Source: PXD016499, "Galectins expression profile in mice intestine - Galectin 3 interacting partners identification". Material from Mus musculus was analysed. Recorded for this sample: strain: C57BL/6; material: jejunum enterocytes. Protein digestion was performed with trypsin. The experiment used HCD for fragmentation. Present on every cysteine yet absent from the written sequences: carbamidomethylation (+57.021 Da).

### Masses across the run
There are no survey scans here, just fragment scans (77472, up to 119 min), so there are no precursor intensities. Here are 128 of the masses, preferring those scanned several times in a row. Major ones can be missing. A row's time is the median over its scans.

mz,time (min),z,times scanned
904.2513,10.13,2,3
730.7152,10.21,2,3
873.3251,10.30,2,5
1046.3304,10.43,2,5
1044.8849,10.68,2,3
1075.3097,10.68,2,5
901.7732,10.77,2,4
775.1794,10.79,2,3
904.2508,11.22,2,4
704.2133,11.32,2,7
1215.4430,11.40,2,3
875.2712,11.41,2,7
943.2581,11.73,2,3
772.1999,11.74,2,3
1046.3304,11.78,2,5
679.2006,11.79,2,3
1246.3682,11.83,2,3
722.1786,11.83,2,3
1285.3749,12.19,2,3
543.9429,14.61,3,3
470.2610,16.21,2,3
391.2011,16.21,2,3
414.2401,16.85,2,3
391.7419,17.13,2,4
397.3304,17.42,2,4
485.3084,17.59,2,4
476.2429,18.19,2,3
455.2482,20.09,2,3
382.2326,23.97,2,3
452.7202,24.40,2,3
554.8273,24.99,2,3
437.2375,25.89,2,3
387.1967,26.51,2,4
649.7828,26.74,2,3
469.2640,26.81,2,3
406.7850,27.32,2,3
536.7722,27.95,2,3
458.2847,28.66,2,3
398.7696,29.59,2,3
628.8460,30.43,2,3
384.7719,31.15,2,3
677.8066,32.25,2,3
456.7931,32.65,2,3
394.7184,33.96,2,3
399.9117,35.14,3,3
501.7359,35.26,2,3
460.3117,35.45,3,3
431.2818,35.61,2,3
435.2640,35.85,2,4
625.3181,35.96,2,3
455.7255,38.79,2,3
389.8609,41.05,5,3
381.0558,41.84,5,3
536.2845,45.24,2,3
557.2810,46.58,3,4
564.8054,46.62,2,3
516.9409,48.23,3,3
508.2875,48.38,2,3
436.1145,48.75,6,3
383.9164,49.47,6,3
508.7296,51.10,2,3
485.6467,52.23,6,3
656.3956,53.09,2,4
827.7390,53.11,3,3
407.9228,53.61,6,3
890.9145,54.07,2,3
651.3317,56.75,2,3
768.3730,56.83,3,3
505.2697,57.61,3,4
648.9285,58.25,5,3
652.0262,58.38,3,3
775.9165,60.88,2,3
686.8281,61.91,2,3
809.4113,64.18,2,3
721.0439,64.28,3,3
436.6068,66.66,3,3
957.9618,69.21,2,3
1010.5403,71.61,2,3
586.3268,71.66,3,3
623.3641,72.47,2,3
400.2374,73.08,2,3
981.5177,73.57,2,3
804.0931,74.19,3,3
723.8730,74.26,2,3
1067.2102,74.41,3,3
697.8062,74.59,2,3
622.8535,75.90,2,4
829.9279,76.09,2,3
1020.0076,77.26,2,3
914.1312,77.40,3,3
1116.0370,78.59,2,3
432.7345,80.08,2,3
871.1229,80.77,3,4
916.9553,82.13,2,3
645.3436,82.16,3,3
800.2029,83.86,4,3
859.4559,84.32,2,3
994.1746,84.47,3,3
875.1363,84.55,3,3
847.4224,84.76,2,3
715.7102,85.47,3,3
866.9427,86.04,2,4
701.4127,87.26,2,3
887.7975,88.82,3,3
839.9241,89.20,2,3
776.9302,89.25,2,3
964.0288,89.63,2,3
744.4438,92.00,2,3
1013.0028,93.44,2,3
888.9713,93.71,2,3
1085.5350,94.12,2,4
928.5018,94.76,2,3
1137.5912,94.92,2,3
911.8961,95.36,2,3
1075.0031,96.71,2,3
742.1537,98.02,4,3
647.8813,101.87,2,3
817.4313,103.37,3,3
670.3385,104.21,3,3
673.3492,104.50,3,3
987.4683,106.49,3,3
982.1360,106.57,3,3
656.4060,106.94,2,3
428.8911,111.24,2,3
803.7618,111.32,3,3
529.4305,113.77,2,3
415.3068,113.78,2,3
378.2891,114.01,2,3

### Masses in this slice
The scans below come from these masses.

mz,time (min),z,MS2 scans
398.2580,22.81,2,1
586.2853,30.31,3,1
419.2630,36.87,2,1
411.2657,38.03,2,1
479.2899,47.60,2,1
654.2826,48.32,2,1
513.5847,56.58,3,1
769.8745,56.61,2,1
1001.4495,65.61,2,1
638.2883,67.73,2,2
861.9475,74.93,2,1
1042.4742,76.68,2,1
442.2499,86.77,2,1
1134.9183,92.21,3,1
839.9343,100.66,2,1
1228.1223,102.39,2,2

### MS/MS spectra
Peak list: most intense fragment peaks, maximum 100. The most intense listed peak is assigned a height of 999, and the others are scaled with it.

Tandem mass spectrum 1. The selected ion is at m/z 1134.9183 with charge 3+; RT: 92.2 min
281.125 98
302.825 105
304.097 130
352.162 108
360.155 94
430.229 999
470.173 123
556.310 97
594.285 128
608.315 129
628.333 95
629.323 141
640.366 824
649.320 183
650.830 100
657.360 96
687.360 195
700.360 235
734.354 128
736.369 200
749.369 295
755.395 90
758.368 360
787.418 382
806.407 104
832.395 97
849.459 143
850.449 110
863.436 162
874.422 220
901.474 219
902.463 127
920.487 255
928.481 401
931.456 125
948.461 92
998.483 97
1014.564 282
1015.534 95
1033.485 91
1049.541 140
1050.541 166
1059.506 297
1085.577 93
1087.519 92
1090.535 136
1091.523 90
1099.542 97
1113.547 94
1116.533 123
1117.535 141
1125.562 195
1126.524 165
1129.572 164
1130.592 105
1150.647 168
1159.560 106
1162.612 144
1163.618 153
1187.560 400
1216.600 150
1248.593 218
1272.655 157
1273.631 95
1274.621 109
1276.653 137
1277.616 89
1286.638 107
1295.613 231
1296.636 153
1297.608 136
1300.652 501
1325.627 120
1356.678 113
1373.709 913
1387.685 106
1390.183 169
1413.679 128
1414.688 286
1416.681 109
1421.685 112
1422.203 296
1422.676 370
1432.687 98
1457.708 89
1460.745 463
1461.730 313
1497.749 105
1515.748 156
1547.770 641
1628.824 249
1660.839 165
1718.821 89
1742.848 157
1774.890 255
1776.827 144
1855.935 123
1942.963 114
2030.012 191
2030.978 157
Proposed peptides:
1) RLETEASSGQQLNTLNLSSPFDLNFPLPGEK | good, 90%
Marked peaks: 360.16: int PFD; 430.23: y4; 594.29: b11++; 629.32: b5; 640.37: y6; 650.83: b12++; 687.36: y12++; 700.36: b6; 749.37: b14-H2O++; 758.37: b14++; 806.41: b15-NH3++; 863.44: b16-NH3++; 874.42: b8; 901.47: y8; 928.48: b17++; 931.46: b9; 1014.56: y9; 1059.51: b10; 1129.57: y10; 1159.56: a11; 1163.62: y21-H2O++; 1187.56: b11; 1272.66: a12; 1276.65: y11; 1300.65: b12; 1356.68: y12-NH3; 1373.71: y12; 1387.69: y26++; 1414.69: b13; 1421.69: b26-H2O++; 1422.20: b26-NH3++; 1460.75: y13; 1497.75: b14-H2O; 1515.75: b14; 1547.77: y14; 1628.82: b15; 1660.84: y15; 1742.85: b16; 1774.89: y16; 1855.94: b17; 1942.96: b18; 2030.01: b19

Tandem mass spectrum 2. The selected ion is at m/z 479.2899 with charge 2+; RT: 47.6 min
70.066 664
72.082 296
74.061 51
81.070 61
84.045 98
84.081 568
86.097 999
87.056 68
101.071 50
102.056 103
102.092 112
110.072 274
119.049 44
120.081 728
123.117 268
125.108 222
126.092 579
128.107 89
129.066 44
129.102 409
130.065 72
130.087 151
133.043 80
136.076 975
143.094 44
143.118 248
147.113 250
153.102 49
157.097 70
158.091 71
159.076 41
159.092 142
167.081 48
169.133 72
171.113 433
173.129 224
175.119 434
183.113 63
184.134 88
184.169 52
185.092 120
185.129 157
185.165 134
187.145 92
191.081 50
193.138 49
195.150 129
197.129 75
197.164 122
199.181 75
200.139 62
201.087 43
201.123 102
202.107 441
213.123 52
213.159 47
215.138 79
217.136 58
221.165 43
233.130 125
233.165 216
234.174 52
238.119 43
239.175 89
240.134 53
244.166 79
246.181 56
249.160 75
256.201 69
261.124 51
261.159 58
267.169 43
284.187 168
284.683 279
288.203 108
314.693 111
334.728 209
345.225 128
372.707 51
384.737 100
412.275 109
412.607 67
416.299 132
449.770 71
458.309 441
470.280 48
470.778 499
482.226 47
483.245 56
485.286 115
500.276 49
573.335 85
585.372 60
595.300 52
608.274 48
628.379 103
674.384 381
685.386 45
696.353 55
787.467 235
Proposed peptides:
1) GILTSTPIR | good, 95%
Marked peaks: 70.07: immonium P; 74.06: immonium T; 86.10: immonium L/I; 143.12: a2; 153.10: b2-H2O; 158.09: y1-NH3; 171.11: b2; 175.12: y1; 256.20: a3; 288.20: y2; 470.78: prec-NH3++; 674.38: y6; 787.47: y7

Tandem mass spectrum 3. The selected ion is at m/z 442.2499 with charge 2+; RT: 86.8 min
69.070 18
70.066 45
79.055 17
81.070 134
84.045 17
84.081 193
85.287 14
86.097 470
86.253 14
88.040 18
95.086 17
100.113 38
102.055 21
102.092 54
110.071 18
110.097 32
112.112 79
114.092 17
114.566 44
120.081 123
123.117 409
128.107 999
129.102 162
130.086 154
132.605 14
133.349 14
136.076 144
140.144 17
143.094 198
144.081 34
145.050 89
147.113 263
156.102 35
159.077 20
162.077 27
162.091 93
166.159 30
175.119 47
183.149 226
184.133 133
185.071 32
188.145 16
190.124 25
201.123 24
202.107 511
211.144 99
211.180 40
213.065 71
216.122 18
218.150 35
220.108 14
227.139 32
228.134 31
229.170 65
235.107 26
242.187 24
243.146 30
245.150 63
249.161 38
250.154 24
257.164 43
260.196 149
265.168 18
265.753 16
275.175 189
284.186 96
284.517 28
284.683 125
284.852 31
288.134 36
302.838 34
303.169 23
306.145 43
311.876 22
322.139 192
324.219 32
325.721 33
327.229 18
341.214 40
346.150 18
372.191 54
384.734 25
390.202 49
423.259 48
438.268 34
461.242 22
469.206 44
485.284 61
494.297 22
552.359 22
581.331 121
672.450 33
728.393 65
Proposed peptides:
1) [Acetyl]-IFSAYIK | good, 90%
Marked peaks: 84.08: immonium K-NH3; 86.10: immonium L/I; 120.08: immonium F; 128.11: a1; 129.10: y1-H2O; 130.09: y1-NH3; 136.08: immonium Y; 147.11: y1; 156.10: b1; 242.19: y2-H2O; 260.20: y2; 275.18: a2; 288.13: int FSA-H2O; 303.17: b2; 306.15: int FSA; 322.14: int SAY; 372.19: b3-H2O; 390.20: b3; 423.26: y3; 461.24: b4; 469.21: int FSAY; 494.30: y4; 581.33: y5; 728.39: y6

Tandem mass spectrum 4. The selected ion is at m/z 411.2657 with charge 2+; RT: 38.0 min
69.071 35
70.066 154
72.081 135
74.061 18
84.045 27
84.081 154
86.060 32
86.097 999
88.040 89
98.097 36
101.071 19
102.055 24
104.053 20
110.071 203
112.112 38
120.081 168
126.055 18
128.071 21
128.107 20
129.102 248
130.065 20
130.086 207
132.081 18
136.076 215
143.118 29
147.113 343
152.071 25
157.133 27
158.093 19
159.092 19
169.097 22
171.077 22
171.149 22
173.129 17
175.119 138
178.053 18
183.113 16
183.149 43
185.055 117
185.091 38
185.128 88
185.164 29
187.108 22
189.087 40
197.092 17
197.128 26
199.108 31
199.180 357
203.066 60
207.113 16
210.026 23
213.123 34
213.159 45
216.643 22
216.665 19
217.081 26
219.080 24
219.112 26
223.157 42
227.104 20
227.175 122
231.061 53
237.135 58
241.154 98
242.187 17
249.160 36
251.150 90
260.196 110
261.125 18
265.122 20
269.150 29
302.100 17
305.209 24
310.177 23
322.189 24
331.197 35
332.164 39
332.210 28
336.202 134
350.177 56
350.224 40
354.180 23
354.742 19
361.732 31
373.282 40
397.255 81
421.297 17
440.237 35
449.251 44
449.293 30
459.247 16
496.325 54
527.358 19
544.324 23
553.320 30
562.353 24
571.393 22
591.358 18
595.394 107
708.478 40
Proposed peptides:
1) [Delta:H(2)C(2)]-VSHVIIK | fair, 75%
Marked peaks: 72.08: immonium V; 84.08: immonium K-NH3; 86.10: immonium L/I; 98.10: a1; 110.07: immonium H; 129.10: y1-H2O; 130.09: y1-NH3; 147.11: y1; 185.13: a2; 213.12: b2; 242.19: y2-H2O; 260.20: y2; 305.21: y5++; 322.19: a3; 373.28: y3; 449.25: b4; 544.32: b5-H2O

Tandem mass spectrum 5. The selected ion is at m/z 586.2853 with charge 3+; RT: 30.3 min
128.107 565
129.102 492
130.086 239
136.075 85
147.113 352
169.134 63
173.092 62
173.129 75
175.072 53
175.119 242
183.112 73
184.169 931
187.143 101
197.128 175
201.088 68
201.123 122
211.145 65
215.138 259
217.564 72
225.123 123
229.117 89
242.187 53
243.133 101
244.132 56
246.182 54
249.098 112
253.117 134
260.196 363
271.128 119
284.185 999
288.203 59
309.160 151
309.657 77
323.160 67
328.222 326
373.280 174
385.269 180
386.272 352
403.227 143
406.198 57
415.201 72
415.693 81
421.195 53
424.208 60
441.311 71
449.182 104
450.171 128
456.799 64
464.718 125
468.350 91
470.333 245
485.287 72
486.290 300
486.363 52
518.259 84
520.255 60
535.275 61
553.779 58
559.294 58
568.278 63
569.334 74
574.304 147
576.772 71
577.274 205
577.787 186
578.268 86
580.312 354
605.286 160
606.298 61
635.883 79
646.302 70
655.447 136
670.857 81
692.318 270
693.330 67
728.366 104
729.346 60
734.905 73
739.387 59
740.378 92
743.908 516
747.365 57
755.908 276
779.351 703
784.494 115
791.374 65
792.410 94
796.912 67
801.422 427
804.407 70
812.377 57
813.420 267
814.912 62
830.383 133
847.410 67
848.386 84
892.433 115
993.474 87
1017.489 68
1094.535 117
Proposed peptides:
1) QGSGHPVTTISSSDVER | firm, 99%
Marked peaks: 175.12: y1; 323.16: b7-H2O++; 403.23: y3; 424.21: b9-H2O++; 449.18: b5-H2O; 450.17: b5-NH3; 518.26: y4; 568.28: b12-NH3++; 605.29: y5; 646.30: b7-NH3; 692.32: y6; 779.35: y7; 847.41: b9-H2O; 848.39: b9-NH3; 892.43: y8; 993.47: y9; 1094.54: y10

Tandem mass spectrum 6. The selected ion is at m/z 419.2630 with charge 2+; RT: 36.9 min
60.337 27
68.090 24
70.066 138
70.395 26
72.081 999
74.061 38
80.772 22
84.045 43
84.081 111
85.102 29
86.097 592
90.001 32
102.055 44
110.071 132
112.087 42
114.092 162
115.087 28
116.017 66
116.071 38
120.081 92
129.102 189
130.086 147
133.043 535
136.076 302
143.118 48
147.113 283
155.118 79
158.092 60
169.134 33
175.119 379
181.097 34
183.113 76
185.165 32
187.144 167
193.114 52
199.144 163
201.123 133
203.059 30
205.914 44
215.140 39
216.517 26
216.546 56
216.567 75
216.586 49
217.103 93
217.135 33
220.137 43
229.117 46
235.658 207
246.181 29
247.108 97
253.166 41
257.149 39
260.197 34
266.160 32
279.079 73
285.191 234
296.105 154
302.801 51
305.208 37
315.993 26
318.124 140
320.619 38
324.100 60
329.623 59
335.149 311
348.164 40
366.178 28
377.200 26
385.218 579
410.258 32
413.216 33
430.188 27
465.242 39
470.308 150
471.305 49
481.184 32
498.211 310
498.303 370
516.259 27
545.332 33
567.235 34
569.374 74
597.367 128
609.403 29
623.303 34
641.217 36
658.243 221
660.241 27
Proposed peptides:
1) [Acetyl]-VSHVIIK | speculative, 25%
Marked peaks: 72.08: immonium V; 84.08: immonium K-NH3; 86.10: immonium L/I; 110.07: immonium H; 114.09: a1; 129.10: y1-H2O; 130.09: y1-NH3; 147.11: y1; 201.12: a2; 229.12: b2; 260.20: y2; 305.21: y5++; 348.16: b3-H2O; 366.18: b3; 410.26: prec-H2O++; 465.24: b4; 609.40: y5

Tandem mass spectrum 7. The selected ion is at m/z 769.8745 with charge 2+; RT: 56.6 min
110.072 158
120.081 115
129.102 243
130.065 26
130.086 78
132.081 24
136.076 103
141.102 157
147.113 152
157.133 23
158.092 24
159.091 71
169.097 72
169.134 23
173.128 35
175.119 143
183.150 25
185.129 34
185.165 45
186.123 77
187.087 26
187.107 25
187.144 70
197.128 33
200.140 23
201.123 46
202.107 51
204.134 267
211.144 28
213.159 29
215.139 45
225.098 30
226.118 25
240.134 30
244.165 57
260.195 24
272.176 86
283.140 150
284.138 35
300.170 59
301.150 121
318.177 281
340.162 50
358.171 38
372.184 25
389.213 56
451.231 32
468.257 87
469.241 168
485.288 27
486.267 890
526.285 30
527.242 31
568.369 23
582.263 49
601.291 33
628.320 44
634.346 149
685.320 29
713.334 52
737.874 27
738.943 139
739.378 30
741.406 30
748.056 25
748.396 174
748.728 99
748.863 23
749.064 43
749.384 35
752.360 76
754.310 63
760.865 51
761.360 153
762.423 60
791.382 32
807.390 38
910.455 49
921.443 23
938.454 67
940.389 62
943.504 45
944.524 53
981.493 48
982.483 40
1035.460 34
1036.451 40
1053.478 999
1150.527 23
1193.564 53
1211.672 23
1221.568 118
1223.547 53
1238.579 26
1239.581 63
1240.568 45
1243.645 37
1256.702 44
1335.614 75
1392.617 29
Proposed peptides:
1) LWGDRYFDPANGK | firm, 99%
Marked peaks: 120.08: immonium F; 129.10: y1-H2O; 130.09: y1-NH3; 136.08: immonium Y; 141.10: int PA-CO; 147.11: y1; 159.09: immonium W; 169.10: int PA; 186.12: y2-H2O; 187.11: y2-NH3; 204.13: y2; 272.18: a2; 283.14: int PAN; 300.17: b2; 301.15: y6++; 318.18: y3; 340.16: int PANG; 372.18: y4-NH3; 389.21: y4; 469.24: y5-NH3; 486.27: y5; 527.24: b8++; 582.26: int DRYF; 601.29: y6; 628.32: b5; 713.33: y12++; 760.87: prec-H2O++; 761.36: prec-NH3++; 791.38: b6; 910.46: a7; 938.45: b7; 1035.46: b8-H2O; 1036.45: b8-NH3; 1053.48: b8; 1150.53: b9; 1221.57: b10; 1239.58: y11; 1335.61: b11

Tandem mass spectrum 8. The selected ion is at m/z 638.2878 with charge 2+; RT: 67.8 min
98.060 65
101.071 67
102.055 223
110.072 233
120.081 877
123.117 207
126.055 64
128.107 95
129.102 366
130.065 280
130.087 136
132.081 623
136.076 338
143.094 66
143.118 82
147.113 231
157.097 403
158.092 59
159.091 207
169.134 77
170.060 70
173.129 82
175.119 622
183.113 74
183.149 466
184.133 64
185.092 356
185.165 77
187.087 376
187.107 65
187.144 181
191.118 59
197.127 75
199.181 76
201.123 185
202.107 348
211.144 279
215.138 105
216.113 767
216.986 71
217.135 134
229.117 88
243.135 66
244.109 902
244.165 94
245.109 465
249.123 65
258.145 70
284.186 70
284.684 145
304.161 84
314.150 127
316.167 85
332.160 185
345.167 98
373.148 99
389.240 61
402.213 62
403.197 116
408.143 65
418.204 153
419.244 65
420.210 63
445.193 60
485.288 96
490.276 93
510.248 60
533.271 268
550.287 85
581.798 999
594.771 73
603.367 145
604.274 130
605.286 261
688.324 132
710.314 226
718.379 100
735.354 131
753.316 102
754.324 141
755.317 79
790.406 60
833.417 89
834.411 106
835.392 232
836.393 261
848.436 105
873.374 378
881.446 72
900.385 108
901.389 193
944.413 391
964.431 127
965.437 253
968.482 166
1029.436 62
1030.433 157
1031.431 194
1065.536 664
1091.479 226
Proposed peptides:
1) SPFAYCMMIR | firm, 99%
Marked peaks: 120.08: immonium F; 136.08: immonium Y; 157.10: a2; 158.09: y1-NH3; 175.12: y1; 185.09: b2; 304.16: a3; 314.15: b3-H2O; 316.17: int PFA; 332.16: b3; 402.21: y3-NH3; 403.20: b4; 419.24: y3; 550.29: y4; 594.77: y9++; 710.31: y5; 873.37: y6; 944.41: y7; 1091.48: y8
Likely interfering peptide: LPPSYDLAPFR (2+, m/z 638.34): 211.14: b2; 490.28: y4; 881.45: y7; 968.48: y8; 1065.54: y9

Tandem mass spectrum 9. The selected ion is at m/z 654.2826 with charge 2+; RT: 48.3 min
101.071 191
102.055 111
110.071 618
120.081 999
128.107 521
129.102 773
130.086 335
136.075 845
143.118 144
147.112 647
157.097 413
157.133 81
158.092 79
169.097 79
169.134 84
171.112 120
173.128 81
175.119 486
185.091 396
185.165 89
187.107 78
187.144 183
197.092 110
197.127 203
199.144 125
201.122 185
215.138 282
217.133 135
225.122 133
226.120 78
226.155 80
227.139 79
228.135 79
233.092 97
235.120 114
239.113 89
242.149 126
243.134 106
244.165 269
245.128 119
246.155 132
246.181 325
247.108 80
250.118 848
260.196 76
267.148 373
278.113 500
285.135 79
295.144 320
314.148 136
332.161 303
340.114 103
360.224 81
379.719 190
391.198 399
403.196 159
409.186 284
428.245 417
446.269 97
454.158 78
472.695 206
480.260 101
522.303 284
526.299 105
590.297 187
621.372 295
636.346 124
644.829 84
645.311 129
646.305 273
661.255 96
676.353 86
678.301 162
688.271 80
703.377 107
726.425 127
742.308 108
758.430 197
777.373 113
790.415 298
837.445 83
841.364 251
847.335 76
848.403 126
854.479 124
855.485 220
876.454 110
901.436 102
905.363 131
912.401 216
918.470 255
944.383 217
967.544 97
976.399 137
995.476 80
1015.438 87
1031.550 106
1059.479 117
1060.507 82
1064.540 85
Compared with scan 8, this peptide measures about 31.99 Da heavier. Recurring here: scan 8's b2, b3, b4 and y1. Moved by the same mass: scan 8's y5 to 742.31, y6 to 905.36, y7 to 976.40.
Proposed peptides:
1) SPFAYCM[Oxidation]M[Oxidation]IR | firm, 99%
Marked peaks: 120.08: immonium F; 136.08: immonium Y; 157.10: a2; 158.09: y1-NH3; 175.12: y1; 185.09: b2; 314.15: b3-H2O; 332.16: b3; 403.20: b4; 678.30: y5-CH4SO; 742.31: y5; 841.36: y6-CH4SO; 905.36: y6; 912.40: y7-CH4SO; 976.40: y7

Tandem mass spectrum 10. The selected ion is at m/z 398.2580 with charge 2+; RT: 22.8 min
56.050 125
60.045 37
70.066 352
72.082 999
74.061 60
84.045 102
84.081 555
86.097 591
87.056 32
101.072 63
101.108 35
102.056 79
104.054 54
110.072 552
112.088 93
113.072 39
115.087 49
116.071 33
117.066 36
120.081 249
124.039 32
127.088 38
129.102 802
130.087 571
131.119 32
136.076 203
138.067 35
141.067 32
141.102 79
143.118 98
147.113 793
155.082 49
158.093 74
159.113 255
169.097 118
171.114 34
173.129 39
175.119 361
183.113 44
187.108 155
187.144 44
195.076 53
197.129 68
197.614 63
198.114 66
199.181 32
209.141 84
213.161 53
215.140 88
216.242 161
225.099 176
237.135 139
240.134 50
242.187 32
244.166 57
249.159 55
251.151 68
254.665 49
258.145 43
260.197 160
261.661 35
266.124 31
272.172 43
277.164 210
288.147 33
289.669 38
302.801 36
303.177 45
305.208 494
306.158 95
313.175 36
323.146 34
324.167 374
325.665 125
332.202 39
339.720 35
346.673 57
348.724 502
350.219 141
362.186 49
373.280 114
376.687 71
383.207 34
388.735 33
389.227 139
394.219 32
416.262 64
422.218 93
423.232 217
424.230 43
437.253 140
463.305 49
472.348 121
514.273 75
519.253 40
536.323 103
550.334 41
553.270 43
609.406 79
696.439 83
Proposed peptides:
1) VSHVIIK | firm, 99%
Marked peaks: 60.05: immonium S; 72.08: immonium V; 84.08: immonium K-NH3; 86.10: immonium L/I; 101.11: immonium K; 110.07: immonium H; 129.10: y1-H2O; 130.09: y1-NH3; 147.11: y1; 159.11: a2; 169.10: b2-H2O; 187.11: b2; 209.14: int HV-CO; 213.16: int VI; 225.10: int SH; 237.14: int HV; 242.19: y2-H2O; 260.20: y2; 305.21: y5++; 306.16: b3-H2O; 324.17: b3; 339.72: y6-H2O++; 348.72: y6++; 350.22: int HVI; 373.28: y3; 423.23: b4; 437.25: int SHVI; 463.31: int HVII; 472.35: y4; 536.32: b5; 609.41: y5; 696.44: y6

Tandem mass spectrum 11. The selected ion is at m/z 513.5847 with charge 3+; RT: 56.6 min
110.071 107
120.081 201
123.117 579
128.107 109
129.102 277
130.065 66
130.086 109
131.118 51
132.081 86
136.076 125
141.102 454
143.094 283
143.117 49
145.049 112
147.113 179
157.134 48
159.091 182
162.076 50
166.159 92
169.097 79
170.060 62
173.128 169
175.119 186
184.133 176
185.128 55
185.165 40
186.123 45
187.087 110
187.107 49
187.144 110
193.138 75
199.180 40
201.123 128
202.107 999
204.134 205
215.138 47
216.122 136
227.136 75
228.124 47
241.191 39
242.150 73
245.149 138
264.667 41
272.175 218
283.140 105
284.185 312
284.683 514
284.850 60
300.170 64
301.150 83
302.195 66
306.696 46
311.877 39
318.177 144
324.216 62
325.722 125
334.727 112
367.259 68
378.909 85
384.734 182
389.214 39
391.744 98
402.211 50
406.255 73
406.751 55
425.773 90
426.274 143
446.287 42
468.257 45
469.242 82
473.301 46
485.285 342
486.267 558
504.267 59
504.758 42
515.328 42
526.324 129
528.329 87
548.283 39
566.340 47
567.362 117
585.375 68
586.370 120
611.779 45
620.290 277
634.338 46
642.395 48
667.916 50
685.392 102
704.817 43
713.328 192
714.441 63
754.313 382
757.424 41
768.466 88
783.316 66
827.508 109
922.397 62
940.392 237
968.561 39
Same neutral mass as scan 7, at another charge and at about the same time. The peaks in common include that scan's b2, y1, y2, y3, y4, y5, y6++ and y12++.
Proposed peptides:
1) LWGDRYFDPANGK | firm, 99%
Marked peaks: 120.08: immonium F; 129.10: y1-H2O; 130.09: y1-NH3; 136.08: immonium Y; 147.11: y1; 159.09: immonium W; 186.12: y2-H2O; 187.11: y2-NH3; 204.13: y2; 272.18: a2; 283.14: int PAN; 300.17: b2; 301.15: y6++; 318.18: y3; 389.21: y4; 469.24: y5-NH3; 486.27: y5; 611.78: y11-NH3++; 620.29: y11++; 704.82: y12-NH3++; 713.33: y12++

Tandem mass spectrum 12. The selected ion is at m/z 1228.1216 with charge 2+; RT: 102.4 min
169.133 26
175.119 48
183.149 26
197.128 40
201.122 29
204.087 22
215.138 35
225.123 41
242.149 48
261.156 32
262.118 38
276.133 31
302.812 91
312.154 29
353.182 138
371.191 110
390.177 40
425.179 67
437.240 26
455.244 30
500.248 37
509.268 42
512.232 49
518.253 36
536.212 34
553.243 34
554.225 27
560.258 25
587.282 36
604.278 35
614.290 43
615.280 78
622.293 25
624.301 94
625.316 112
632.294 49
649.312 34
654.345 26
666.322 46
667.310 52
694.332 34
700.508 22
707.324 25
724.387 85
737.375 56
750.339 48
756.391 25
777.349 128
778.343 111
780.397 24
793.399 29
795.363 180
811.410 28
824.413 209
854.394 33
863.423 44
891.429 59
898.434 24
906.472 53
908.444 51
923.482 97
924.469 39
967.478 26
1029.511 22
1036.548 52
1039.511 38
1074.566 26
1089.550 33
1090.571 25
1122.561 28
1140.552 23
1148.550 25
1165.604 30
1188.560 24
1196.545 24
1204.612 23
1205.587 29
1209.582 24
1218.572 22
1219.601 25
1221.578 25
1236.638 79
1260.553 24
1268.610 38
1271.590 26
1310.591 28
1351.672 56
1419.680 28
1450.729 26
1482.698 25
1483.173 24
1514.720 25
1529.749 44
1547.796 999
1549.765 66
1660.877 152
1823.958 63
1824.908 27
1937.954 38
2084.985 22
Proposed peptides:
1) ELQFNYIPVDAEIVSIDTFNK | firm, 99%
Marked peaks: 169.13: int PV-CO; 197.13: int PV; 201.12: int SI; 215.14: a2; 225.12: b2-H2O; 242.15: int LQ; 261.16: y2; 262.12: int FN; 276.13: int QF; 312.15: int PVD; 353.18: b3-H2O; 371.19: b3; 390.18: int QFN; 425.18: int FNY; 500.25: b4-H2O; 509.27: y4; 512.23: int PVDAE; 518.25: b4; 614.29: b5-H2O; 615.28: b5-NH3; 624.30: y5; 625.32: int PVDAEI; 632.29: b5; 737.38: y6; 777.35: b6-H2O; 778.34: b6-NH3; 795.36: b6; 824.41: y7; 891.43: b7-NH3; 906.47: y8-NH3; 908.44: b7; 923.48: y8; 1036.55: y9; 1165.60: y10; 1219.60: b10; 1236.64: y11; 1351.67: y12; 1419.68: b12; 1450.73: y13; 1547.80: y14; 1660.88: y15; 1823.96: y16; 1937.95: y17

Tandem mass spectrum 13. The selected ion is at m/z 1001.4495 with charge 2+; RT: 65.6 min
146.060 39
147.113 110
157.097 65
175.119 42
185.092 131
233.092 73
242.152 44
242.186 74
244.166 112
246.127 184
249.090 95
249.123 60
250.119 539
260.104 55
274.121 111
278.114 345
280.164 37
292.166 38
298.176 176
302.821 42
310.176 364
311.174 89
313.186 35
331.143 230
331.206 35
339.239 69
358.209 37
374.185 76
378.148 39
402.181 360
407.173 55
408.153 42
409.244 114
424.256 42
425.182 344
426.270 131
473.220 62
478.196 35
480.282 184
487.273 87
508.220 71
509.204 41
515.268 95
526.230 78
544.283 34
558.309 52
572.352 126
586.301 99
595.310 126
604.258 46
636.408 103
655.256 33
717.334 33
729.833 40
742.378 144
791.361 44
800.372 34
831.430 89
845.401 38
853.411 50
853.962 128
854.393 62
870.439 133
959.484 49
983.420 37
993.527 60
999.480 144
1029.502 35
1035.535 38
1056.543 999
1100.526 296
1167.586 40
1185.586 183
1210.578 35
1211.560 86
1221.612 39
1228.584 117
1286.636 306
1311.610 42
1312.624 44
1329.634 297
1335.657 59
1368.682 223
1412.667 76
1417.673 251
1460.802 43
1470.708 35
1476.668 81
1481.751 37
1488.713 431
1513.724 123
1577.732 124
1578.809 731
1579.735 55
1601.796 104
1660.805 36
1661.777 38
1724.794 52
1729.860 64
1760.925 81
Proposed peptides:
1) NYFTM[Oxidation]TQTEQFDAVYK | firm, 99%
Marked peaks: 147.11: y1; 250.12: a2; 260.10: b2-H2O; 278.11: b2; 292.17: y2-H2O; 310.18: y2; 407.17: b3-H2O; 408.15: b3-NH3; 409.24: y3; 425.18: b3; 478.20: int TM[Oxidation]TQ; 480.28: y4; 508.22: b4-H2O; 509.20: b4-NH3; 526.23: b4; 595.31: y5; 655.26: b5-H2O; 729.83: y12-H2O++; 742.38: y6; 853.41: y7-NH3; 870.44: y7; 999.48: y8; 1100.53: y9; 1210.58: y10-H2O; 1211.56: y10-NH3; 1228.58: y10; 1311.61: y11-H2O; 1312.62: y11-H2O M+1; 1329.63: y11; 1412.67: y12-CH4SO; 1476.67: y12; 1513.72: y13-CH4SO; 1724.79: y14
Likely interfering peptide: CIGAIAMTEPGAGSDLQGVR (2+, m/z 1001.99): 175.12: y1; 274.12: b2; 331.14: b3; 331.21: y3; 402.18: b4; 515.27: b5; 572.35: y5; 586.30: b6; 831.43: y8; 959.48: y10; 1056.54: y11; 1185.59: y12; 1286.64: y13; 1417.67: y14; 1488.71: y15; 1601.80: y16; 1729.86: y18

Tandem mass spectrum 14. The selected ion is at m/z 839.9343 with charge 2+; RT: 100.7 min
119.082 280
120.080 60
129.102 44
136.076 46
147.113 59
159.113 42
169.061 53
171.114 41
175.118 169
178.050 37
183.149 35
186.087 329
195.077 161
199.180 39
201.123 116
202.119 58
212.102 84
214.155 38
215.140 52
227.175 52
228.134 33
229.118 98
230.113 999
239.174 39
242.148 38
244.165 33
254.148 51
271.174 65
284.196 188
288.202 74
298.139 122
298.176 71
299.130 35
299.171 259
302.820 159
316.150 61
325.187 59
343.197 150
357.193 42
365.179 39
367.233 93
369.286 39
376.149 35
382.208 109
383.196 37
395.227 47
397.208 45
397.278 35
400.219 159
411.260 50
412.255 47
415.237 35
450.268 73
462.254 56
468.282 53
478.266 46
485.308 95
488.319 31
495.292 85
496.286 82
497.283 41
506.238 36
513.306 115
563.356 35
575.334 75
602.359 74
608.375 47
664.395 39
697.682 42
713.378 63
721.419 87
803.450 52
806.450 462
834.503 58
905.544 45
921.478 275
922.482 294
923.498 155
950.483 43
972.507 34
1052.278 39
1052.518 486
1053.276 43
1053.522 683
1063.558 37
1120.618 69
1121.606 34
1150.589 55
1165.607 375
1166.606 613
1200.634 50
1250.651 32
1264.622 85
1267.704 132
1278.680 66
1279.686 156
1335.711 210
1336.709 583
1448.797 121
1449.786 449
Proposed peptides:
1) DLSVNSLM[Oxidation]DILSEVK | good, 90%
Marked peaks: 129.10: y1-H2O; 147.11: y1; 201.12: a2; 229.12: b2; 298.14: b3-H2O; 316.15: b3; 397.21: b4-H2O; 462.25: y4; 575.33: y5; 803.45: y7; 950.48: y8; 1063.56: y9; 1150.59: y10; 1200.63: y11-CH4SO; 1264.62: y11
Likely interfering peptide: TQLGLLMDGFNSLLR (2+, m/z 839.45): 175.12: y1; 230.11: b2; 288.20: y2; 343.20: b3; 400.22: b4; 488.32: y4; 602.36: y5; 806.45: y7; 921.48: y8; 1052.52: y9; 1278.68: y11; 1335.71: y12

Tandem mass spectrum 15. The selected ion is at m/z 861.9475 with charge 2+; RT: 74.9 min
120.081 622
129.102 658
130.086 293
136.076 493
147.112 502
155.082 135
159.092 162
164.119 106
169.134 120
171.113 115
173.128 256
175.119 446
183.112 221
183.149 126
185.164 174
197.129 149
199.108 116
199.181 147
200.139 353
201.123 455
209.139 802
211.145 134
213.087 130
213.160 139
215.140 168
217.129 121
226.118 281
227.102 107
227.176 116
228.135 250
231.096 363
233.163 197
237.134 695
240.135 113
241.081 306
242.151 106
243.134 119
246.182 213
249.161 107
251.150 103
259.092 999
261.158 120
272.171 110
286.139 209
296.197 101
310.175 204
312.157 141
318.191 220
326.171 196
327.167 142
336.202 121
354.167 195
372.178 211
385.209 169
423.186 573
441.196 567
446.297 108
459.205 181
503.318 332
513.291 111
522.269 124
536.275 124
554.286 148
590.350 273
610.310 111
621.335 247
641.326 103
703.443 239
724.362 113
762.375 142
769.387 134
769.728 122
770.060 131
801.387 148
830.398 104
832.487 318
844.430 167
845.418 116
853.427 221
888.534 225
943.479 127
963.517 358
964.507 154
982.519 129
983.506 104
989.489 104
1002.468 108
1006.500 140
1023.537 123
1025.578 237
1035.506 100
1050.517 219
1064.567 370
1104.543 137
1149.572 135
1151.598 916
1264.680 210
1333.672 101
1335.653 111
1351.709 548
Proposed peptides:
1) EEISLSTMELSGTVVK | firm, 99%
Marked peaks: 129.10: y1-H2O; 130.09: y1-NH3; 147.11: y1; 231.10: a2; 241.08: b2-H2O; 246.18: y2; 259.09: b2; 354.17: b3-H2O; 372.18: b3; 441.20: b4-H2O; 446.30: y4; 459.21: b4; 503.32: y5; 554.29: b5-H2O; 590.35: y6; 703.44: y7; 832.49: y8; 853.43: prec-NH3++; 963.52: y9; 1064.57: y10; 1151.60: y11; 1264.68: y12; 1351.71: y13

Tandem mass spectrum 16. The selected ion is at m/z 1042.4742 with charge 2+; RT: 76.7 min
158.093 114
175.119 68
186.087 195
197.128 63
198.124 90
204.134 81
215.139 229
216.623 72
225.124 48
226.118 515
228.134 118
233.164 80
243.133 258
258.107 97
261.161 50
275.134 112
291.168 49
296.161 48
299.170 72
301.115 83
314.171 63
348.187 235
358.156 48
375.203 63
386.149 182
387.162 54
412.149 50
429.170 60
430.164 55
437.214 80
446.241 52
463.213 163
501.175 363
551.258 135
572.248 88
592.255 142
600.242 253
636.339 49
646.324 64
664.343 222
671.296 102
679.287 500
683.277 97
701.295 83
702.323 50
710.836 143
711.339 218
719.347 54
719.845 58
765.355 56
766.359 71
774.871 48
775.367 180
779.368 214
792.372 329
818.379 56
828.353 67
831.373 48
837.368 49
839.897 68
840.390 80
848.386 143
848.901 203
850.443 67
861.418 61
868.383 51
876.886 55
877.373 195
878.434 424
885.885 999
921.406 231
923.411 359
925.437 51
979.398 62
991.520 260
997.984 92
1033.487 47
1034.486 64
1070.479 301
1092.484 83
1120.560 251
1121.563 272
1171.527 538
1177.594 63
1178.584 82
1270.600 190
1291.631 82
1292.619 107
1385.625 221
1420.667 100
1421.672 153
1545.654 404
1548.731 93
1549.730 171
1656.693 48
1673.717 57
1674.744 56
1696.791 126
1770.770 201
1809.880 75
Proposed peptides:
1) ELAPQCDVTFMLSEDGSGK | firm, 99%
Marked peaks: 198.12: int PQ-CO; 204.13: y2; 215.14: a2; 225.12: b2-H2O; 226.12: int PQ; 243.13: b2; 291.17: y3; 296.16: b3-H2O; 314.17: b3; 348.19: y4; 386.15: int PQC; 463.21: y5; 501.18: int PQCD; 592.26: y6; 600.24: int PQCDV; 679.29: y7; 701.30: int PQCDVT; 792.37: y8; 828.35: y15-H2O++; 876.89: y16-H2O++; 877.37: y16-NH3++; 885.89: y16++; 921.41: y17++; 923.41: y9; 1070.48: y10; 1171.53: y11; 1270.60: y12; 1385.63: y13; 1545.65: y14; 1656.69: y15-NH3; 1673.72: y15; 1770.77: y16

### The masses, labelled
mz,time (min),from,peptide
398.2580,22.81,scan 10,VSHVIIK
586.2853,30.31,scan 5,QGSGHPVTTISSSDVER
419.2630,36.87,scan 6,[Acetyl]-VSHVIIK (only a guess)
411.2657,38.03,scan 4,[Delta:H(2)C(2)]-VSHVIIK (uncertain)
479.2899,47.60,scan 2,GILTSTPIR
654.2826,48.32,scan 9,SPFAYCM[Oxidation]M[Oxidation]IR
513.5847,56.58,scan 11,LWGDRYFDPANGK
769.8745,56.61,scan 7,LWGDRYFDPANGK
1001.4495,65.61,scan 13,NYFTM[Oxidation]TQTEQFDAVYK
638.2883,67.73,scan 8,SPFAYCMMIR
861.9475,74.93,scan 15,EEISLSTMELSGTVVK
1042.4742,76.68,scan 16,ELAPQCDVTFMLSEDGSGK
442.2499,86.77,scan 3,[Acetyl]-IFSAYIK
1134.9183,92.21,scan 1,RLETEASSGQQLNTLNLSSPFDLNFPLPGEK
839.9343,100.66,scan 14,DLSVNSLM[Oxidation]DILSEVK
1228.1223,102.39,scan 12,ELQFNYIPVDAEIVSIDTFNK